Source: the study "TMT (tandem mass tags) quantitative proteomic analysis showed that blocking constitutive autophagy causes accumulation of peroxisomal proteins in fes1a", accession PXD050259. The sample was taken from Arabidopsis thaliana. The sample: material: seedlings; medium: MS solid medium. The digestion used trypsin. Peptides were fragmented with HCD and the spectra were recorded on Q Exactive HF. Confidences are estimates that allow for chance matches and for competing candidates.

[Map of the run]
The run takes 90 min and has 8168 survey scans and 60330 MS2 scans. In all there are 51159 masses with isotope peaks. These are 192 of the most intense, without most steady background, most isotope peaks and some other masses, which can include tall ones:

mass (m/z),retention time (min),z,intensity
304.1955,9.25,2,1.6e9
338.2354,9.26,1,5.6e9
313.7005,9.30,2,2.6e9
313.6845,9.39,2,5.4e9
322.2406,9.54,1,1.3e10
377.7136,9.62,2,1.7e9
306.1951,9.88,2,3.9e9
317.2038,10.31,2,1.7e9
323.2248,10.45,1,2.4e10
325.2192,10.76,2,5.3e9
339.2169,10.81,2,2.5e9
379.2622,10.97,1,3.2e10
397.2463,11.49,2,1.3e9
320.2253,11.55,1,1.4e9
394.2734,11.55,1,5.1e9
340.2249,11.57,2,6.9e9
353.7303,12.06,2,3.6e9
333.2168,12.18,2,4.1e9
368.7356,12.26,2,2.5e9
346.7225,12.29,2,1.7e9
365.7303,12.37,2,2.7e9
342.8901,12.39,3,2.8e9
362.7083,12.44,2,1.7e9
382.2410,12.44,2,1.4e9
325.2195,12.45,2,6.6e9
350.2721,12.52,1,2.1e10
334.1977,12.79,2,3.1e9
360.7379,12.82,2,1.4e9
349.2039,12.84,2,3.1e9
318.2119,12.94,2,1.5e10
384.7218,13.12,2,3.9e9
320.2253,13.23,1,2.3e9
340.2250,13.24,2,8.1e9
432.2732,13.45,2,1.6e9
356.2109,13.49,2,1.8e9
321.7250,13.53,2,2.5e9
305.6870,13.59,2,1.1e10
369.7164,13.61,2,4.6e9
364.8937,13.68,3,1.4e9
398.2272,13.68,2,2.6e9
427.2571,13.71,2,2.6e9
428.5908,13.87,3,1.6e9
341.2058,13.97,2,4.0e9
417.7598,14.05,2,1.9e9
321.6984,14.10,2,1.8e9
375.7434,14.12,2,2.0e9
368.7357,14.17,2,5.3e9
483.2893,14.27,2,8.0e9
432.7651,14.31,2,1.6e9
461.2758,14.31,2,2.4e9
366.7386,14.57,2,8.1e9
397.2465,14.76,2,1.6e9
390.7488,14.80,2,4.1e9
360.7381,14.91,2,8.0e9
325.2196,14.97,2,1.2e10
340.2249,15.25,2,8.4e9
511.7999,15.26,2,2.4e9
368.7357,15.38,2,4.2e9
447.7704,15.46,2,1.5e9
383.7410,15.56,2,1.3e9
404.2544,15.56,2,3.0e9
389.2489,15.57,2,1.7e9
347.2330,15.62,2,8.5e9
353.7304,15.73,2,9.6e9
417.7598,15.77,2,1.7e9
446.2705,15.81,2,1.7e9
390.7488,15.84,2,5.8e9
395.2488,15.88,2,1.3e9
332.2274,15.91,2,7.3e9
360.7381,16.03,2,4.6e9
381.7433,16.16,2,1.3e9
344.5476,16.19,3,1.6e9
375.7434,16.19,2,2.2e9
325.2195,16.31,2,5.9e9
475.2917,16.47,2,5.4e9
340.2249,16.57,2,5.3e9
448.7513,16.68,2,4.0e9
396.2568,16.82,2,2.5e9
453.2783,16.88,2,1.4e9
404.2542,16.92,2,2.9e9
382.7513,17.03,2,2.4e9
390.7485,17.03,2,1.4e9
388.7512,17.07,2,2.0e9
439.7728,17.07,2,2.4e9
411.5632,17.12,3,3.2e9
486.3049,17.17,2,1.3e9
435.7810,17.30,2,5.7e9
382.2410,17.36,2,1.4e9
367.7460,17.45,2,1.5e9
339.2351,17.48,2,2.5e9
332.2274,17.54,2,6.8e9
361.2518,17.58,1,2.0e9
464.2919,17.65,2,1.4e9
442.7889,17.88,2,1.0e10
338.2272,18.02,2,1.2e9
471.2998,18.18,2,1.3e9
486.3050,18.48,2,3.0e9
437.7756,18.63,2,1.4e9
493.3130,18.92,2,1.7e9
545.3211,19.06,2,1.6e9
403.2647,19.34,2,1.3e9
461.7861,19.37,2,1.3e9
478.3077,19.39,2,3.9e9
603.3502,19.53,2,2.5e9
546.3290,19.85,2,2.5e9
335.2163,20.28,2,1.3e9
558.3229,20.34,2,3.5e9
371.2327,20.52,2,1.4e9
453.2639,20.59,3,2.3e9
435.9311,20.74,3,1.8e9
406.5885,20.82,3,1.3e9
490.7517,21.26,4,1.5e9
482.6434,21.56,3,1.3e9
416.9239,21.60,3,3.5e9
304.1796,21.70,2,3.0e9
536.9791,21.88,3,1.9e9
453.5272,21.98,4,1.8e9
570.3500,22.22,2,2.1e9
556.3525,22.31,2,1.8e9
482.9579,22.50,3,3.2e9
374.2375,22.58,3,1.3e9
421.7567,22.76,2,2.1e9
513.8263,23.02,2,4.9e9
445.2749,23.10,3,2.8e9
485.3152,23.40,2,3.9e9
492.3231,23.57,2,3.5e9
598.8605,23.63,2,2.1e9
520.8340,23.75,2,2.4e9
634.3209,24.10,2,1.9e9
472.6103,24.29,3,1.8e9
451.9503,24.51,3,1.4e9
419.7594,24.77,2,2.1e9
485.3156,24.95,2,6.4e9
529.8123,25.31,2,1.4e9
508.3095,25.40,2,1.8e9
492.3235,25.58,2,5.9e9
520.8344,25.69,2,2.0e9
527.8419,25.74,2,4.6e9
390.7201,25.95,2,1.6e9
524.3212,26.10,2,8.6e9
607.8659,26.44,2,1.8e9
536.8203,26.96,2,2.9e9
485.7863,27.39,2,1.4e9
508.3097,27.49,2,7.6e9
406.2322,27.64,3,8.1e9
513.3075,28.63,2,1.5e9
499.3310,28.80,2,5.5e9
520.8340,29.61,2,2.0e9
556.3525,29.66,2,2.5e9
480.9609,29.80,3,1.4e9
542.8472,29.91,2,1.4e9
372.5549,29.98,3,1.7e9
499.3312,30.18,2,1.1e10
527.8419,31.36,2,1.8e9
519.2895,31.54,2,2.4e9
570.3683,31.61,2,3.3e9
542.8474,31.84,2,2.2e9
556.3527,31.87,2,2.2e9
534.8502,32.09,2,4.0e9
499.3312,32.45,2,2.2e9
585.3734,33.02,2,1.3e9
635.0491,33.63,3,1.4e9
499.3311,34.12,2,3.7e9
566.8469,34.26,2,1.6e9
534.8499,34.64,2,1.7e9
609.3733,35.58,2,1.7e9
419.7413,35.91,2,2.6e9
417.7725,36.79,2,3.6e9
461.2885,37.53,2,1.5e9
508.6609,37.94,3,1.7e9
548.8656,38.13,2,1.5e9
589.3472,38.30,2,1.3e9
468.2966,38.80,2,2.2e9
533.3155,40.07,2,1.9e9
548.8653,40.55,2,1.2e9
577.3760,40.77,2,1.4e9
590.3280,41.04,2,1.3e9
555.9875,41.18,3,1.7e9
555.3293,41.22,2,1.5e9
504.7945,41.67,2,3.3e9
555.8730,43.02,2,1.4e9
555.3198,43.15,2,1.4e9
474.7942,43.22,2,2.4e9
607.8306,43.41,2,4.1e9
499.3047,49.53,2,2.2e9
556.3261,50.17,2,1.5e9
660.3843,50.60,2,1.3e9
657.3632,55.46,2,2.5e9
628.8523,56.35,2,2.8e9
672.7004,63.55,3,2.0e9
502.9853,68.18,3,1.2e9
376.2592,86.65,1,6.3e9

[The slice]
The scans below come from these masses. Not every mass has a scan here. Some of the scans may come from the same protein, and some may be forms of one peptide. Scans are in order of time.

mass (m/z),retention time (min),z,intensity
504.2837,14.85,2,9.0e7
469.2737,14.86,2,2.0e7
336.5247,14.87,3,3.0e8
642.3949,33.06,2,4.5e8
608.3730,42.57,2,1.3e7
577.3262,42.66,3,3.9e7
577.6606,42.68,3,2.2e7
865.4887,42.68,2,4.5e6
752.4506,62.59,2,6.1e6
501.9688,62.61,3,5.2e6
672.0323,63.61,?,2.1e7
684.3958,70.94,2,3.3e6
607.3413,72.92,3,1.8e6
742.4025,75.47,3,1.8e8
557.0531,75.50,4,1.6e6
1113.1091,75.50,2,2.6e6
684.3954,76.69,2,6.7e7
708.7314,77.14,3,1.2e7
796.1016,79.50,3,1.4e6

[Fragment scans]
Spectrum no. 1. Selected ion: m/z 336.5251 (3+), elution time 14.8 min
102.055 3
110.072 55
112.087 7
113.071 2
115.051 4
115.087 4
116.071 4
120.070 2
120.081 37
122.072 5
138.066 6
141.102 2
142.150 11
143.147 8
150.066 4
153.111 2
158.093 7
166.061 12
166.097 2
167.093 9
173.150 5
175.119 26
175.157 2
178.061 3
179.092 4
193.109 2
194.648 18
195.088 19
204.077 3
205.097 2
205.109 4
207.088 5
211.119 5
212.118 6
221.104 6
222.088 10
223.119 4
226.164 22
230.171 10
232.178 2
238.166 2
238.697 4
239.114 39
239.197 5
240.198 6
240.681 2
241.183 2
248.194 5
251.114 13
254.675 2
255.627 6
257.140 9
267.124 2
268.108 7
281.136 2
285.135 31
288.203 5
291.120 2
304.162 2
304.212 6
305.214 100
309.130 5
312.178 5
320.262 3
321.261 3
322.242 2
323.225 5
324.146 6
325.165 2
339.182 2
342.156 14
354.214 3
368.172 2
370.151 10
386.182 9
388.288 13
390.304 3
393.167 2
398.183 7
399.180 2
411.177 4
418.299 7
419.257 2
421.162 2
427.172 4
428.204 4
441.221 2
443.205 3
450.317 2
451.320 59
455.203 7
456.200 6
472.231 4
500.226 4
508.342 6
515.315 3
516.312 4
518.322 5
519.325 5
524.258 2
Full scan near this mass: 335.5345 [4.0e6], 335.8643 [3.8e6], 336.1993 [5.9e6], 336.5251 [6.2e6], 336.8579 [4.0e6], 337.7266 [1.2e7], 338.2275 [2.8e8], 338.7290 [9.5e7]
Best hit: THFGGGK(tmtpro)
Confidence: very likely
Fragment ions: 110.072 [imm. H], 120.081 [imm. F], 211.119 [a2], 221.104 [b2-18], 226.164 [y1(2+)], 239.114 [b2], 254.675 [y2(2+)], 305.214 [intact tag], 342.156 [internal HFG], 368.172 [b3-18], 386.182 [b3], 399.180 [internal HFGG], 443.205 [b4], 451.320 [y1], 472.231 [a5], 500.226 [b5], 508.342 [y2]

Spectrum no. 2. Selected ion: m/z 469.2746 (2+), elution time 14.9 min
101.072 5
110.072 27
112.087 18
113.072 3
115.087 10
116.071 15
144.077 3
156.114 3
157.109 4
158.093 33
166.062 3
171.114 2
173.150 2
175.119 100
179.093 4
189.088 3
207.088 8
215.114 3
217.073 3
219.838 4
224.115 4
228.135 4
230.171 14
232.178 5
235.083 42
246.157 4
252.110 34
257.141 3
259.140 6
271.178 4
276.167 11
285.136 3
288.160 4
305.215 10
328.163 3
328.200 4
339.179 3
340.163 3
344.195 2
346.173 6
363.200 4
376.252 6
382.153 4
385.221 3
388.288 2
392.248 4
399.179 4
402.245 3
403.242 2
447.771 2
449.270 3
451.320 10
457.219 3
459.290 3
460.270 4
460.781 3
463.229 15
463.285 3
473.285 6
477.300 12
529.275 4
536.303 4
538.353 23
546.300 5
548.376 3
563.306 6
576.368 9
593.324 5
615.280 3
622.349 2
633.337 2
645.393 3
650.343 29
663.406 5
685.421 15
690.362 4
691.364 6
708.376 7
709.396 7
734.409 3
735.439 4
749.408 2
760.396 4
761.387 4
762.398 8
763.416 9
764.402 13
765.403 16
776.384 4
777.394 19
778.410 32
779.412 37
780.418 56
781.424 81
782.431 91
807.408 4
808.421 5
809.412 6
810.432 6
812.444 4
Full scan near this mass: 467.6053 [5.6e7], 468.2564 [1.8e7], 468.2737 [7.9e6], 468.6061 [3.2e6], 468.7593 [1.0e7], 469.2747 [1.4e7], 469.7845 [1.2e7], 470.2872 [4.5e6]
Best hit: (tmtpro)-SGSGGLR
Confidence: likely
Fragment ions: 112.087 [imm. R-17], 157.109 [y1-18], 158.093 [y1-17], 175.119 [y1], 271.178 [y2-17], 305.215 [intact tag], 328.200 [y3-17], 385.221 [y4-17], 392.248 [b1], 402.245 [y4], 449.270 [b2], 460.270 [precursor-18(2+)], 529.275 [y6-17], 536.303 [b3], 546.300 [y6], 593.324 [b4], 622.349 [a5], 650.343 [b5], 763.416 [b6]

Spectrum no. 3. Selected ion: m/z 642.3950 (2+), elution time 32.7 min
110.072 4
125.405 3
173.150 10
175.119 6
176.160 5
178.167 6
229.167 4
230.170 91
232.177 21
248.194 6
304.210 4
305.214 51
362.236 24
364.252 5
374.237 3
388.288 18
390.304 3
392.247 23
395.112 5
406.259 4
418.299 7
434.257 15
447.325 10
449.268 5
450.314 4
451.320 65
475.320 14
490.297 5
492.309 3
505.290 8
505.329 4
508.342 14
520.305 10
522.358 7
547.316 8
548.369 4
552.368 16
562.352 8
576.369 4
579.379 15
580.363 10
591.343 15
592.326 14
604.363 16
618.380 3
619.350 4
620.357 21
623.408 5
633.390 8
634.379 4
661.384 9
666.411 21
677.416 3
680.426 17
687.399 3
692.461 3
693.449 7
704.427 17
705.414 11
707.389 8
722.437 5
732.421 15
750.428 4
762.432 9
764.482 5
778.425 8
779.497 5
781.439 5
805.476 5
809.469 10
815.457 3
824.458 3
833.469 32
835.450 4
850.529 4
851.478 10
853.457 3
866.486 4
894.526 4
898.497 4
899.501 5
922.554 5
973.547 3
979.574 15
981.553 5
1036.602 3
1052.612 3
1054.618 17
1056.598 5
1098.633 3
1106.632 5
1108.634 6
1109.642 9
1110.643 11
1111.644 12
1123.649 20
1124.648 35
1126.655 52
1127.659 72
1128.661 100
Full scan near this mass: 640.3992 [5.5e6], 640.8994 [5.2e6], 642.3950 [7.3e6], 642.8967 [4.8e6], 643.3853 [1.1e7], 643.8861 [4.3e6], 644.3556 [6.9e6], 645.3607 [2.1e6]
Best hit: (tmtpro)-GIEGATK(tmtpro)
Confidence: near certain
Fragment ions: 305.214 [intact tag], 362.236 [b1], 447.325 [a2], 451.320 [y1], 475.320 [b2], 552.368 [y2], 576.369 [a3], 604.363 [b3], 623.408 [y3], 633.390 [precursor-18(2+)], 661.384 [b4], 680.426 [y4], 704.427 [a5], 732.421 [b5], 805.476 [a6], 809.469 [y5], 815.457 [b6-18], 833.469 [b6], 922.554 [y6]
Probably co-isolated: (tmtpro)-SLDSAGK(tmtpro), 2+, precursor 643.38. Ions: 505.329 [b2], 508.342 [y2], 579.379 [y3], 620.357 [b3], 666.411 [y4], 707.389 [b4], 778.425 [b5], 781.439 [y5], 835.450 [b6], 894.526 [y6]

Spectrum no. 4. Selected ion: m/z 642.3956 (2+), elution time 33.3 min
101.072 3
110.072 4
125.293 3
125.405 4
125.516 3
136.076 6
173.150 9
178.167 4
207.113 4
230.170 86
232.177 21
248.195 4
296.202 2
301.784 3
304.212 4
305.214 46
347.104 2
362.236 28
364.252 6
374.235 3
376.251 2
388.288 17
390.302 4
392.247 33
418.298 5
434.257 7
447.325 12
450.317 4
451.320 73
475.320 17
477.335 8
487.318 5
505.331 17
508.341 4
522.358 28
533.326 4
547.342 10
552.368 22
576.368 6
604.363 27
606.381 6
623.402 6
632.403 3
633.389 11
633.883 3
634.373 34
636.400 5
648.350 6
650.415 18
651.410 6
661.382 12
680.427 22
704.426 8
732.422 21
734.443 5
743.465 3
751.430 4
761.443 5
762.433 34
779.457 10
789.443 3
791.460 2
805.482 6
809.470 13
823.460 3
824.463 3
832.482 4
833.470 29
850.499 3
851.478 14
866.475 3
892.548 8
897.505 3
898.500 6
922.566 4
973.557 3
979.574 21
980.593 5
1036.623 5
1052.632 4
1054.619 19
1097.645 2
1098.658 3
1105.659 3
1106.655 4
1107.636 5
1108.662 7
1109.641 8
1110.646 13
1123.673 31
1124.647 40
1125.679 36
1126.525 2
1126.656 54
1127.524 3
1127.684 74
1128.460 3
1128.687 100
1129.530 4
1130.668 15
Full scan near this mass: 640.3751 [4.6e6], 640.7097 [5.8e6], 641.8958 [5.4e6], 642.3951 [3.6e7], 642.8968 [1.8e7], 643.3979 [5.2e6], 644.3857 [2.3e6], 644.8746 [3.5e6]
The same precursor as scan 3. Shared peaks include scan 3's b4, b5, b6, y1, y2, y3, y4 and y5.
Best hit: (tmtpro)-GIEGATK(tmtpro)
Confidence: near certain
Fragment ions: 305.214 [intact tag], 362.236 [b1], 447.325 [a2], 451.320 [y1], 475.320 [b2], 552.368 [y2], 576.368 [a3], 604.363 [b3], 606.381 [y3-17], 623.402 [y3], 633.389 [precursor-18(2+)], 633.883 [precursor-17(2+)], 661.382 [b4], 680.427 [y4], 704.426 [a5], 732.422 [b5], 791.460 [y5-18], 809.470 [y5], 833.470 [b6]

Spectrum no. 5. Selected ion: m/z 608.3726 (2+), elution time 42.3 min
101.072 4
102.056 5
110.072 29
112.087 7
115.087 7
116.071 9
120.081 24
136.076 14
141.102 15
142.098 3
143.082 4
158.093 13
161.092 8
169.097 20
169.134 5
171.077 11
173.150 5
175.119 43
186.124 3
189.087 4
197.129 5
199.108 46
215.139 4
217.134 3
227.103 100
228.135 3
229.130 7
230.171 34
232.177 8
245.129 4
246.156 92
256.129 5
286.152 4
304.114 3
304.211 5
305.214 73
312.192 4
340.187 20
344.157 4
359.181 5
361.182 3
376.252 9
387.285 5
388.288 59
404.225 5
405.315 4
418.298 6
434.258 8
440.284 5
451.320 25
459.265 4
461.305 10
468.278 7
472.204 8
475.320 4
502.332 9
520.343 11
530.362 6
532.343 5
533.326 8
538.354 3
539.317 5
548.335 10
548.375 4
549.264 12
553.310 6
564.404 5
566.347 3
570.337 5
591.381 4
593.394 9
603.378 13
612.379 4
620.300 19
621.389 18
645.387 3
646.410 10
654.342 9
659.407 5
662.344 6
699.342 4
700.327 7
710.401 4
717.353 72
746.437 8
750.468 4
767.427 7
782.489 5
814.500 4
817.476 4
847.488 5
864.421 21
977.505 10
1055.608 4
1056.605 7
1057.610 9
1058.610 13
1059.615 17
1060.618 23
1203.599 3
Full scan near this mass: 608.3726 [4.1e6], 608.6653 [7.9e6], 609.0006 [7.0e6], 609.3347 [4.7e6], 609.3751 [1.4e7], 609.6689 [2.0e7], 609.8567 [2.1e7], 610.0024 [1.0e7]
Best hit: (tmtpro)-EVLPAVQR
Confidence: very likely
Fragment ions: 101.072 [imm. Q], 102.056 [imm. E], 112.087 [imm. R-17], 158.093 [y1-17], 175.119 [y1], 286.152 [y2-17], 305.214 [intact tag], 434.258 [b1], 533.326 [b2], 553.310 [y5-17], 570.337 [y5], 646.410 [b3], 782.489 [y7], 814.500 [b5]

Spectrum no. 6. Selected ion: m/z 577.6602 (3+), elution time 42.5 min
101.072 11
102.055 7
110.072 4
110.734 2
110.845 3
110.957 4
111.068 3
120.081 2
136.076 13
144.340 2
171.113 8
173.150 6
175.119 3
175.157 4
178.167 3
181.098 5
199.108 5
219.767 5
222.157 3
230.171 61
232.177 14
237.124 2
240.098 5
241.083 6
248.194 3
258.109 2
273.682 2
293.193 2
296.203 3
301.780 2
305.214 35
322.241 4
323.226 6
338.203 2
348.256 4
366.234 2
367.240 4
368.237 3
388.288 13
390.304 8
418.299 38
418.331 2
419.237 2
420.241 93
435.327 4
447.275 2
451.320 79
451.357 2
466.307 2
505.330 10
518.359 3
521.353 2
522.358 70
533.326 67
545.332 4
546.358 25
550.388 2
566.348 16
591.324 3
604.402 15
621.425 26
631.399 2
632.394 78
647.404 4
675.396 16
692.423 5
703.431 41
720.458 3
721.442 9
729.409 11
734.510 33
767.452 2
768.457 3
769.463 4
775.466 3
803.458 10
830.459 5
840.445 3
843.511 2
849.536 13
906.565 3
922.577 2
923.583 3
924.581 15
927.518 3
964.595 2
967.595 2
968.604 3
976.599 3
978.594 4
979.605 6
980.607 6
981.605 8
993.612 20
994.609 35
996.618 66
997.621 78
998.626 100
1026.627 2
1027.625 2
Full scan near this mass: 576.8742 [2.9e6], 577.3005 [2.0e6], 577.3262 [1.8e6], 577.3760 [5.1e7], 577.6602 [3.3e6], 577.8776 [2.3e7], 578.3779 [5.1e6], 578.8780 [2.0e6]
Best hit: (tmtpro)-LQEQPTYDK(tmtpro) isolated at M+1
Confidence: near certain
Fragment ions: 101.072 [imm. Q], 102.055 [imm. E], 136.076 [imm. Y], 305.214 [intact tag], 390.304 [a1], 418.299 [b1], 451.320 [y1], 518.359 [a2], 546.358 [b2], 566.348 [y2], 647.404 [a3], 675.396 [b3], 729.409 [y3], 775.466 [a4], 803.458 [b4], 830.459 [y4], 927.518 [y5]

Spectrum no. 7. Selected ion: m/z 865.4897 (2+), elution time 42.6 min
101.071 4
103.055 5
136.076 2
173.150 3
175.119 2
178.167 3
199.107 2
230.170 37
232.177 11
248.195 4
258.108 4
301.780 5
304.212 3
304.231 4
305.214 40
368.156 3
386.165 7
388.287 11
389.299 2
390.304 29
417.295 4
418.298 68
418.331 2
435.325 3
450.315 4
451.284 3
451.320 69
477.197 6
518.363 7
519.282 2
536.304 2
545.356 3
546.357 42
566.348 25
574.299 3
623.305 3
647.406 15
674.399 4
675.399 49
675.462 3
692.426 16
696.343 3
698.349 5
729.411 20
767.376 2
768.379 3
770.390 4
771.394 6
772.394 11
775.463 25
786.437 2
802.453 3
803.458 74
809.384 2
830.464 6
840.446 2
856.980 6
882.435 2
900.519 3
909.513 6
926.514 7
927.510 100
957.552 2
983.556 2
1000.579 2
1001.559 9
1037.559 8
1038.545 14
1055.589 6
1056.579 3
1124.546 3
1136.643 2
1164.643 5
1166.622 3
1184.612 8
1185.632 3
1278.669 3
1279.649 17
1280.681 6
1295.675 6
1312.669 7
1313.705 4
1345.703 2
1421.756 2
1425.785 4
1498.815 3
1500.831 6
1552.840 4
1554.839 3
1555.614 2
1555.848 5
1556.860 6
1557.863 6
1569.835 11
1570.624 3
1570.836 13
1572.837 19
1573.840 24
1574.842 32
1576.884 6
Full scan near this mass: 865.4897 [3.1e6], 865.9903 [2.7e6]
Best hit: (tmtpro)-LQEQPTYDK(tmtpro)
Confidence: very likely
Fragment ions: 101.071 [imm. Q], 136.076 [imm. Y], 199.107 [internal PT], 258.108 [internal QE], 305.214 [intact tag], 368.156 [internal QEQ-18], 386.165 [internal QEQ], 390.304 [a1], 418.298 [b1], 451.320 [y1], 477.197 [internal PTYD], 518.363 [a2], 519.282 [y6-18(2+)], 546.357 [b2], 566.348 [y2], 647.406 [a3], 675.399 [b3], 729.411 [y3], 775.463 [a4], 786.437 [b4-17], 803.458 [b4], 830.464 [y4], 900.519 [b5], 927.510 [y5], 983.556 [b6-18], 1001.559 [b6], 1037.559 [y6-18], 1038.545 [y6-17], 1184.612 [y7], 1279.649 [b8], 1312.669 [y8]

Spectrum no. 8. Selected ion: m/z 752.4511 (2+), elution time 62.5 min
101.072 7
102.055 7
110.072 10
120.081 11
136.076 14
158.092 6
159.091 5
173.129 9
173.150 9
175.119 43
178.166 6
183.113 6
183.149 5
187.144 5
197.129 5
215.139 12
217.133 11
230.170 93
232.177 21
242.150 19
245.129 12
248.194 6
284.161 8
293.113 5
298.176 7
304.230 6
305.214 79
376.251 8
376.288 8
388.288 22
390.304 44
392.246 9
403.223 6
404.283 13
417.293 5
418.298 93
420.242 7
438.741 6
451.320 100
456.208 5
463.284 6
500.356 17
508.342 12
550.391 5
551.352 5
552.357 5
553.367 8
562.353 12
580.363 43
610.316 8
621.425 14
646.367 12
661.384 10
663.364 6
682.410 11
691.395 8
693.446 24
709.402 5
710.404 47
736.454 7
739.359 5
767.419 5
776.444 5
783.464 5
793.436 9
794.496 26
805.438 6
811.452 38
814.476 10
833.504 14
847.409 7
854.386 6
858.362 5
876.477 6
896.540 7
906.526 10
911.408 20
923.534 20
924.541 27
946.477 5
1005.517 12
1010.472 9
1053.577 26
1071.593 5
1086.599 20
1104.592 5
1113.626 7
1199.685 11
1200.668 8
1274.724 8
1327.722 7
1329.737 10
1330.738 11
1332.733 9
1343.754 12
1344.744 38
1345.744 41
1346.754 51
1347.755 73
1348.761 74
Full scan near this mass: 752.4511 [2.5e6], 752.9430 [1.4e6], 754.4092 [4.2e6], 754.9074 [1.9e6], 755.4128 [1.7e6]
Best hit: (tmtpro)-LYETLEK(tmtpro)
Confidence: near certain
Fragment ions: 102.055 [imm. E], 136.076 [imm. Y], 305.214 [intact tag], 390.304 [a1], 418.298 [b1], 451.320 [y1], 553.367 [a2], 562.353 [y2-18], 580.363 [y2], 682.410 [a3], 693.446 [y3], 710.404 [b3], 793.436 [b4-18], 794.496 [y4], 811.452 [b4], 896.540 [a5], 906.526 [b5-18], 923.534 [y5], 924.541 [b5], 1053.577 [b6], 1086.599 [y6]
Probably co-isolated: (tmtpro)-SGLENAEVLIR, 2+, precursor 752.94. Ions: 175.119 [y1], 500.356 [y4], 691.395 [b4], 805.438 [b5], 814.476 [y7], 876.477 [b6], 1005.517 [b7], 1104.592 [b8], 1113.626 [y10]

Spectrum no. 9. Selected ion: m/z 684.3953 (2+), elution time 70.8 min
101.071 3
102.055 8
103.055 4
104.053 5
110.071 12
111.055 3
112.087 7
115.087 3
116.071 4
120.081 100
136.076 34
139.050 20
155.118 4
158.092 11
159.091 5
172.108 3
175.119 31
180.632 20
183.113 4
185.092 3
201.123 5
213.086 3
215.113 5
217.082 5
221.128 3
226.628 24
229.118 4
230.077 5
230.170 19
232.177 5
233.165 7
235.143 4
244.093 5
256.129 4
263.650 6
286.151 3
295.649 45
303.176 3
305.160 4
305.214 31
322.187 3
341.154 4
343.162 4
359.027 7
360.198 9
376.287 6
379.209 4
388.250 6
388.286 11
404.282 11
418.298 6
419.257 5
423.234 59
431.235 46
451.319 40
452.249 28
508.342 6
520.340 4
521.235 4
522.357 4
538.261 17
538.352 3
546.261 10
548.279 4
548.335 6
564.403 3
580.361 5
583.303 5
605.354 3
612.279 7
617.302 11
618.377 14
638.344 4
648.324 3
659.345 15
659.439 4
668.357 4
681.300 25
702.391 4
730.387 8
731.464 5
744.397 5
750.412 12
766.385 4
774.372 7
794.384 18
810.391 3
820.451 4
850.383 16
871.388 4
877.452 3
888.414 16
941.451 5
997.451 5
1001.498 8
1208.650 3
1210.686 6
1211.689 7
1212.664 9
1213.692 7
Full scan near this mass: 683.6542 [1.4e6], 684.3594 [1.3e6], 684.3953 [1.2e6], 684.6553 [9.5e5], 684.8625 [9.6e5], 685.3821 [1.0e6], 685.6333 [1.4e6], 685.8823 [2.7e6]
Best hit: (tmtpro)-VVDIVDTFR
Confidence: near certain
Fragment ions: 112.087 [imm. R-17], 120.081 [imm. F], 158.092 [y1-17], 175.119 [y1], 305.160 [y2-17], 305.214 [intact tag], 322.187 [y2], 376.287 [a1], 404.282 [b1], 423.234 [y3], 521.235 [y4-17], 538.261 [y4], 618.377 [b3], 731.464 [b4], 750.412 [y6]

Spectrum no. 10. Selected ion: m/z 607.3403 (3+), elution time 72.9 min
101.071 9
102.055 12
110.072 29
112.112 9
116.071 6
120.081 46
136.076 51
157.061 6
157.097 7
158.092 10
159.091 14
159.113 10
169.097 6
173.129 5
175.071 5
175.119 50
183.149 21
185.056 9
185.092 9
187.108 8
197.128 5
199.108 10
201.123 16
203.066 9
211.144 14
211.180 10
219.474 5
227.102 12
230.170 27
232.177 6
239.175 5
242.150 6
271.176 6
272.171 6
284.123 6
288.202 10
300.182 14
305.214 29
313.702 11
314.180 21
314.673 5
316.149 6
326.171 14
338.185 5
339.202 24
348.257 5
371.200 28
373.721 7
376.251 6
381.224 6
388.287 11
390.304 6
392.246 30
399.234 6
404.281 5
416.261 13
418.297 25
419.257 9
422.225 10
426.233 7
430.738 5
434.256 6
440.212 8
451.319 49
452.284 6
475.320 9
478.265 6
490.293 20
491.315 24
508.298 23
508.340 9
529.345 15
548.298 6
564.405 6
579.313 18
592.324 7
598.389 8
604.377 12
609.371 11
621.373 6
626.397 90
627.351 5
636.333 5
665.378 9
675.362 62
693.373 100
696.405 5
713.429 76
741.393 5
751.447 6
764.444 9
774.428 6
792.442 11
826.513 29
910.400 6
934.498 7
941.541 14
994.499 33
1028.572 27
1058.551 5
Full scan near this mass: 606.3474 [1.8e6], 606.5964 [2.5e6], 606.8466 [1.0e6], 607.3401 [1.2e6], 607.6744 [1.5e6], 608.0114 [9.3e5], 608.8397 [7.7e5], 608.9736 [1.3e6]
Best hit: (tmtpro)-SVDSVSDLSPLQIR
Confidence: near certain
Fragment ions: 101.071 [imm. Q], 157.097 [internal SP-28], 158.092 [y1-17], 159.113 [internal SV-28], 169.097 [internal SV-18], 173.129 [internal LS-28], 175.071 [internal DS-28], 175.119 [y1], 183.149 [internal PL-28], 185.056 [internal DS-18], 185.092 [internal SP], 187.108 [internal SV], 201.123 [internal LS], 203.066 [internal DS], 211.144 [internal PL], 242.150 [internal LQ], 271.176 [y2-17], 288.202 [y2], 305.214 [intact tag], 313.702 [y5(2+)], 316.149 [internal SDL], 339.202 [internal PLQ], 392.246 [b1], 399.234 [y3-17], 416.261 [y3], 426.233 [internal SPLQ], 452.284 [internal PLQI], 491.315 [b2], 529.345 [y4], 609.371 [y5-17], 626.397 [y5], 665.378 [a4], 675.362 [b4-18], 693.373 [b4], 696.405 [y6-17], 713.429 [y6], 764.444 [a5], 774.428 [b5-18], 792.442 [b5], 826.513 [y7], 941.541 [y8], 994.499 [b7], 1028.572 [y9]

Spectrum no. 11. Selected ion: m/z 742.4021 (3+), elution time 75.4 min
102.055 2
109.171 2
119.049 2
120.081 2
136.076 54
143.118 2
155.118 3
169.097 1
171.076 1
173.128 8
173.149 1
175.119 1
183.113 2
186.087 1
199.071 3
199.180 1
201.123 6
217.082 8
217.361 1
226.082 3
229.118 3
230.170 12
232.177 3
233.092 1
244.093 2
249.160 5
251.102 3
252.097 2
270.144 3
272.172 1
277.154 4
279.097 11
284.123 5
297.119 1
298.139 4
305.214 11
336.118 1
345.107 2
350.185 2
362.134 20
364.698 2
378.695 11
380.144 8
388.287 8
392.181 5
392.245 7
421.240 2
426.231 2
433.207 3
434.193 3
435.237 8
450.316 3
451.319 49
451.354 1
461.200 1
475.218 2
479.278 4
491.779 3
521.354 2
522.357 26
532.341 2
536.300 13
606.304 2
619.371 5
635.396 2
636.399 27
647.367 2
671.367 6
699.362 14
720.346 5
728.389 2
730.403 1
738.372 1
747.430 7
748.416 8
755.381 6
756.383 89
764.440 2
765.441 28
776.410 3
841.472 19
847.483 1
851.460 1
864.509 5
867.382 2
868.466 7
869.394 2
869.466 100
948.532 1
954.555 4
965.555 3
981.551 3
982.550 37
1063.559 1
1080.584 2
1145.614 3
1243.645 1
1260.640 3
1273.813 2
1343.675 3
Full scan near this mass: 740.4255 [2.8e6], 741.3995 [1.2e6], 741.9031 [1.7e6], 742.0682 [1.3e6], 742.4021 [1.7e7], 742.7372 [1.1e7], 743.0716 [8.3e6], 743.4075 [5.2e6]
Best hit: (tmtpro)-SSGYGLIYDTVENAK(tmtpro)
Confidence: near certain
Fragment ions: 102.055 [imm. E], 136.076 [imm. Y], 173.128 [internal TV-28], 183.113 [internal TV-18], 186.087 [internal NA], 199.071 [internal DT-18], 201.123 [internal TV], 217.082 [internal DT], 226.082 [internal EN-18], 229.118 [internal VE], 244.093 [internal EN], 249.160 [internal IY-28], 251.102 [internal YD-28], 277.154 [internal IY], 279.097 [internal YD], 305.214 [intact tag], 362.134 [internal YDT-18], 380.144 [internal YDT], 392.181 [internal IYD], 392.245 [b1], 451.319 [y1], 479.278 [b2], 522.357 [y2], 536.300 [b3], 619.371 [y3-17], 636.399 [y3], 671.367 [a4], 699.362 [b4], 728.389 [a5], 738.372 [b5-18], 747.430 [y4-18], 748.416 [y4-17], 756.383 [b5], 765.441 [y4], 841.472 [a6], 847.483 [y5-17], 851.460 [b6-18], 864.509 [y5], 869.466 [b6], 948.532 [y6-17], 954.555 [a7], 965.555 [y6], 982.550 [b7], 1063.559 [y7-17], 1080.584 [y7], 1145.614 [b8], 1243.645 [y8], 1260.640 [b9], 1343.675 [b10-18]

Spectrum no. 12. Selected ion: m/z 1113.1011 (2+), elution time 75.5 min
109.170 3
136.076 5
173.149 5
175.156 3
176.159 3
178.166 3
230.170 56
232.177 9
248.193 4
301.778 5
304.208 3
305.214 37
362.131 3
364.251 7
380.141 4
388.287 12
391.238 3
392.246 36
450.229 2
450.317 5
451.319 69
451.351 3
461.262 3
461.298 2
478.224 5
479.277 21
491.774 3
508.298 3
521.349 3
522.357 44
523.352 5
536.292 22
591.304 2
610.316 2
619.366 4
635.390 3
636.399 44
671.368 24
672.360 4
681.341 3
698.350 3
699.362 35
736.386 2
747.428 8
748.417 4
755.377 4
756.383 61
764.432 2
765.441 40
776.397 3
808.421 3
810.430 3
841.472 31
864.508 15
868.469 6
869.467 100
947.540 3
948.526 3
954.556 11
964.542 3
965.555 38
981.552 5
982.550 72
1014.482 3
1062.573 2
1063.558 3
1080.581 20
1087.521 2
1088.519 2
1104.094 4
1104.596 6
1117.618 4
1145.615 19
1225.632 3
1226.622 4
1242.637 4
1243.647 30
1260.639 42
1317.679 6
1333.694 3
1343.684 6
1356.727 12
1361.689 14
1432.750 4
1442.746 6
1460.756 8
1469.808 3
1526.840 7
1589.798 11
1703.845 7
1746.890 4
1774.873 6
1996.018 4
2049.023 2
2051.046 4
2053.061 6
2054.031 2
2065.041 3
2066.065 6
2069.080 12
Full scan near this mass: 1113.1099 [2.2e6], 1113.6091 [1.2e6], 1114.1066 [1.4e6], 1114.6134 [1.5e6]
The same neutral mass as scan 11, in a different charge state and at about the same time. The peaks in common include that scan's y1, y2, y3, y4, y5, y6, y7 and y8.
Best hit: (tmtpro)-SSGYGLIYDTVENAK(tmtpro)
Confidence: near certain
Fragment ions: 136.076 [imm. Y], 305.214 [intact tag], 362.131 [internal YDT-18], 364.251 [a1], 380.141 [internal YDT], 392.246 [b1], 451.319 [y1], 461.262 [b2-18], 479.277 [b2], 522.357 [y2], 619.366 [y3-17], 636.399 [y3], 671.368 [a4], 699.362 [b4], 747.428 [y4-18], 748.417 [y4-17], 756.383 [b5], 765.441 [y4], 841.472 [a6], 864.508 [y5], 869.467 [b6], 947.540 [y6-18], 948.526 [y6-17], 954.556 [a7], 964.542 [b7-18], 965.555 [y6], 982.550 [b7], 1062.573 [y7-18], 1063.558 [y7-17], 1080.581 [y7], 1104.094 [precursor-18(2+)], 1104.596 [precursor-18(2+) iso1], 1117.618 [a8], 1145.615 [b8], 1225.632 [y8-18], 1226.622 [y8-17], 1242.637 [b9-18], 1243.647 [y8], 1260.639 [b9], 1333.694 [a10], 1343.684 [b10-18], 1356.727 [y9], 1361.689 [b10], 1442.746 [b11-18], 1460.756 [b11], 1469.808 [y10], 1526.840 [y11], 1589.798 [b12], 1703.845 [b13], 1746.890 [a14], 1774.873 [b14]

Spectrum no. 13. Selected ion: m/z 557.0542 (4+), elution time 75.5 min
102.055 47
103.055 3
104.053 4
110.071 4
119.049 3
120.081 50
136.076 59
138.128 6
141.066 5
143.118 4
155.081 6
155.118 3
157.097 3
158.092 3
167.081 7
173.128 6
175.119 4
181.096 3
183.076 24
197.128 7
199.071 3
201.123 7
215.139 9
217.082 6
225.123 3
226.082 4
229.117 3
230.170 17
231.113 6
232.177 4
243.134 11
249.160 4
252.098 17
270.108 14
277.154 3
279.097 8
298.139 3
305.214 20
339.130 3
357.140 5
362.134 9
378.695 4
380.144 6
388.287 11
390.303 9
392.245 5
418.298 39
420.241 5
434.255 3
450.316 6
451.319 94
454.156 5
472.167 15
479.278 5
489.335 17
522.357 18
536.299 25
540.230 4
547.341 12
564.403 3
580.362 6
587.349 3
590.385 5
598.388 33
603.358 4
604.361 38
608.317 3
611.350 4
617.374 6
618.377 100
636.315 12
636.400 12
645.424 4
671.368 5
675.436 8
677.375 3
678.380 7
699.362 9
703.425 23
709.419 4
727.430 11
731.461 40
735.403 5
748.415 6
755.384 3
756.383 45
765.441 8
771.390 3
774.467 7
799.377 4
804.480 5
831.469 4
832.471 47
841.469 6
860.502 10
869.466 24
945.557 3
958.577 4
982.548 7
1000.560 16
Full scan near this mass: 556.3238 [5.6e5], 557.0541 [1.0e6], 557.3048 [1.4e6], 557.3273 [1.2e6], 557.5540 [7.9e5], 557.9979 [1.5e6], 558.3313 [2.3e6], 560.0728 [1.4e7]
The same neutral mass as scan 12, at another charge and at about the same time. Shared peaks include that scan's b4, b5, b6, b7, y1, y2, y3 and y4.
Best hit: (tmtpro)-SSGYGLIYDTVENAK(tmtpro)
Confidence: near certain
Fragment ions: 102.055 [imm. E], 136.076 [imm. Y], 305.214 [intact tag], 362.134 [internal YDT-18], 380.144 [internal YDT], 392.245 [b1], 451.319 [y1], 479.278 [b2], 522.357 [y2], 536.299 [b3], 636.400 [y3], 671.368 [a4], 699.362 [b4], 735.403 [y10(2+)], 748.415 [y4-17], 756.383 [b5], 765.441 [y4], 841.469 [a6], 869.466 [b6], 982.548 [b7]

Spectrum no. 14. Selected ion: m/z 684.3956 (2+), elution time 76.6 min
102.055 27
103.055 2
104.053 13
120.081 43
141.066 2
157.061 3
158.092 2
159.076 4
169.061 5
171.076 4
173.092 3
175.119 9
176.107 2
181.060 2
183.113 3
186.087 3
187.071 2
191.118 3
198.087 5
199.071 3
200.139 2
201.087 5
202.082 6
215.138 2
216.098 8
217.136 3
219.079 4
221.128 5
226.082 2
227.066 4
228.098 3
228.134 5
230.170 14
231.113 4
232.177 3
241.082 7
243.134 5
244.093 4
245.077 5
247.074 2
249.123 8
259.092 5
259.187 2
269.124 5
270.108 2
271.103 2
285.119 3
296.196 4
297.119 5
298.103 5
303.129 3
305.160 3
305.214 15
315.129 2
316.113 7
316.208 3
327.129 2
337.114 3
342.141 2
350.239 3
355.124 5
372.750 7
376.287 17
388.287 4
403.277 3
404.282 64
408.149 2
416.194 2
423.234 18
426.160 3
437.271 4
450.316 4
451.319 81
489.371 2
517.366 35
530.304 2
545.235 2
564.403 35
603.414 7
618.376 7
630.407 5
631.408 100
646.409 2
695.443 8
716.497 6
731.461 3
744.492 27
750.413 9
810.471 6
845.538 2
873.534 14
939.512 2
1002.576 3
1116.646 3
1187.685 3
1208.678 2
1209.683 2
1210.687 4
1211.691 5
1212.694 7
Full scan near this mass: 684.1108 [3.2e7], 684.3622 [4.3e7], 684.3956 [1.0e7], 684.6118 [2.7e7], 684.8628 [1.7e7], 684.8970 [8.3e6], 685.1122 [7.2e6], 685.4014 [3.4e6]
Same precursor as scan 9, but 6 min later. Shared peaks include that scan's b1, b3, b4, y1, y3 and y6.
Best hit: (tmtpro)-VVDIVDTFR
Confidence: very likely
Fragment ions: 120.081 [imm. F], 158.092 [y1-17], 175.119 [y1], 305.160 [y2-17], 305.214 [intact tag], 376.287 [a1], 404.282 [b1], 423.234 [y3], 618.376 [b3], 731.461 [b4], 750.413 [y6]
Probably co-isolated: (tmtpro)-VLNLEEGGAFTNSSAEDMLK(tmtpro), 4+, precursor 684.11. Ions: 451.319 [y1], 517.366 [b2], 564.403 [y2], 631.408 [b3], 695.443 [y3], 744.492 [b4], 810.471 [y4], 873.534 [b5], 939.512 [y5], 1002.576 [b6]

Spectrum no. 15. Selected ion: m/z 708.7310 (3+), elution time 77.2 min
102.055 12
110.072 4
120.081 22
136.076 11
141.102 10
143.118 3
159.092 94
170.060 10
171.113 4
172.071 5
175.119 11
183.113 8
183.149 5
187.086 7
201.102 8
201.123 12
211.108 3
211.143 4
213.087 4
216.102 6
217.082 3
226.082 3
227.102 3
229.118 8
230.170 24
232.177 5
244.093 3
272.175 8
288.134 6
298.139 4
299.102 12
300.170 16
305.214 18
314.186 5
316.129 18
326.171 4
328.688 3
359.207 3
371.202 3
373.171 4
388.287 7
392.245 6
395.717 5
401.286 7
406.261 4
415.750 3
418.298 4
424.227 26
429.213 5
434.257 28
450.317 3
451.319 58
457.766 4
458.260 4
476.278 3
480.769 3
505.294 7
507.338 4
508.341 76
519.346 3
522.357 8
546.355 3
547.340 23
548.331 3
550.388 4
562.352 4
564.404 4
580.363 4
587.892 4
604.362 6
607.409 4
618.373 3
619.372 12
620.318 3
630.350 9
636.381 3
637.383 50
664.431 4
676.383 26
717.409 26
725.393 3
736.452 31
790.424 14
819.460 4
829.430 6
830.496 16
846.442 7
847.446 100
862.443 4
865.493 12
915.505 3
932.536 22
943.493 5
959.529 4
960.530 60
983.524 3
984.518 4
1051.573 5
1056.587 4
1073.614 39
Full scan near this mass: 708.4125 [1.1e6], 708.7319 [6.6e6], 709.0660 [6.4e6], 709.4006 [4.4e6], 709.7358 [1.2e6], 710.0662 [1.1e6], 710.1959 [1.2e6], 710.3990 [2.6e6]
Best hit: (tmtpro)-EIENGILWEVEGK(tmtpro)
Confidence: near certain
Fragment ions: 102.055 [imm. E], 143.118 [internal GI-28], 159.092 [imm. W], 171.113 [internal GI], 172.071 [internal NG], 201.123 [internal EV-28], 211.108 [internal EV-18], 226.082 [internal EN-18], 229.118 [internal EV], 244.093 [internal EN], 272.175 [internal LW-28], 288.134 [internal WE-28], 300.170 [internal LW], 305.214 [intact tag], 316.129 [internal WE], 406.261 [a1], 429.213 [internal LWE], 434.257 [b1], 451.319 [y1], 508.341 [y2], 519.346 [a2], 547.340 [b2], 619.372 [y3-18], 637.383 [y3], 676.383 [b3], 736.452 [y4], 790.424 [b4], 829.430 [b5-18], 847.446 [b5], 865.493 [y5], 932.536 [a6], 960.530 [b6], 1051.573 [y6], 1056.587 [b7-17], 1073.614 [b7]

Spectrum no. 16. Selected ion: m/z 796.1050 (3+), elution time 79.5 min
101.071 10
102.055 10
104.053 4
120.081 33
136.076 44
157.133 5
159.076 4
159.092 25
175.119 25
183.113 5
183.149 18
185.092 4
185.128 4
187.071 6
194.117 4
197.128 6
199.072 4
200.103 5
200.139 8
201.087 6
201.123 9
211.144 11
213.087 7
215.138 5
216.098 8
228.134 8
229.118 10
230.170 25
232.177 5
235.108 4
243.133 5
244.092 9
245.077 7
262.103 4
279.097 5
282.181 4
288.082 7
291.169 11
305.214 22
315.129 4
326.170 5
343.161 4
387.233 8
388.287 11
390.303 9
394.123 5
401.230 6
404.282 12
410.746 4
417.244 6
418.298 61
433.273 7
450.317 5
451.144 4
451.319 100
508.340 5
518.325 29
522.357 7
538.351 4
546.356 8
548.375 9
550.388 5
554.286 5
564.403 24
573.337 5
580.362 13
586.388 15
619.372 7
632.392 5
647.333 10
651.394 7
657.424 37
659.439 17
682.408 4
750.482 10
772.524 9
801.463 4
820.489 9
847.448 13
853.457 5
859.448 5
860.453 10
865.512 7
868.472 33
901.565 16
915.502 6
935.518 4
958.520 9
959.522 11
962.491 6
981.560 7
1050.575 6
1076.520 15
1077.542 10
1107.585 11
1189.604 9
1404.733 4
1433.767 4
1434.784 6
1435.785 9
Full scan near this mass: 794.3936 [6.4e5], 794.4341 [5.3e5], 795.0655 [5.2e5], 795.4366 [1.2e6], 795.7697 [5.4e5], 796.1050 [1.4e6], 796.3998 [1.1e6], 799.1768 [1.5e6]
Best hit: (tmtpro)-LPAAYDDGVEALDWIK(tmtpro) isolated at M+2
Confidence: near certain
Fragment ions: 102.055 [imm. E], 136.076 [imm. Y], 159.092 [imm. W], 288.082 [internal DDG], 305.214 [intact tag], 390.303 [a1], 394.123 [internal YDD], 418.298 [b1], 451.144 [internal YDDG], 451.319 [y1], 564.403 [y2], 586.388 [b3], 657.424 [b4], 750.482 [y3], 820.489 [b5], 865.512 [y4], 935.518 [b6]

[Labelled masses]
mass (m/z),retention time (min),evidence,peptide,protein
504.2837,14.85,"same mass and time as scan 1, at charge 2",THFGGGK(tmtpro),RPS24B (or a close relative)
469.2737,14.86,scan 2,(tmtpro)-SGSGGLR (uncertain),"PFD2, if the peptide is right"
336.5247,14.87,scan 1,THFGGGK(tmtpro),RPS24B (or a close relative)
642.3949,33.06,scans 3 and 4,(tmtpro)-GIEGATK(tmtpro),TCTP1
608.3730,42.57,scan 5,(tmtpro)-EVLPAVQR,PFD2
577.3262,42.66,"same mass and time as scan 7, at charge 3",(tmtpro)-LQEQPTYDK(tmtpro),TCTP1
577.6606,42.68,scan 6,(tmtpro)-LQEQPTYDK(tmtpro) isolated at M+1,TCTP1
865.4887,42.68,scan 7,(tmtpro)-LQEQPTYDK(tmtpro),TCTP1
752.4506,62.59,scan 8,(tmtpro)-LYETLEK(tmtpro),PFD2
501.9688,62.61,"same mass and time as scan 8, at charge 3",(tmtpro)-LYETLEK(tmtpro),PFD2
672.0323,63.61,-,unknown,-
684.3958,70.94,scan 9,(tmtpro)-VVDIVDTFR,TCTP1
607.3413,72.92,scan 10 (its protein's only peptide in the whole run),(tmtpro)-SVDSVSDLSPLQIR,CXE20 (rests on one peptide)
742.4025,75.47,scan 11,(tmtpro)-SSGYGLIYDTVENAK(tmtpro),RPS24B
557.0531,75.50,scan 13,(tmtpro)-SSGYGLIYDTVENAK(tmtpro),RPS24B
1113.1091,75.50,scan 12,(tmtpro)-SSGYGLIYDTVENAK(tmtpro),RPS24B
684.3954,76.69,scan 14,(tmtpro)-VVDIVDTFR,TCTP1
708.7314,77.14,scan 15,(tmtpro)-EIENGILWEVEGK(tmtpro),TCTP1
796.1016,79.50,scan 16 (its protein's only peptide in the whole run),(tmtpro)-LPAAYDDGVEALDWIK(tmtpro) isolated at M+2,CXE20 (rests on one peptide)

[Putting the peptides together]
- Scans 1, 11, 12 and 13: 2 peptides of Small ribosomal subunit protein eS24y (RPS24B, Q8LC83). These scans cover residues 64-85 of its 133 residues. 1 of the peptides could also come from a close relative.
- Scans 3, 4, 6, 7, 9, 14 and 15: 4 peptides of Translationally-controlled tumor protein 1 (TCTP1, P31265). These scans cover residues 22-34, 67-84 and 113-119 of its 168 residues.
- Scans 5 and 8: 2 peptides of Prefoldin subunit 2 (PFD2, Q9LJ98). These scans cover residues 78-85 and 97-103 of its 148 residues. Scan 2 may belong here too.
- Scans 10 and 16: 2 peptides of Carboxylesterase 20 (CXE20, Q9LVB8). These scans cover residues 129-144 and 179-192 of its 327 residues.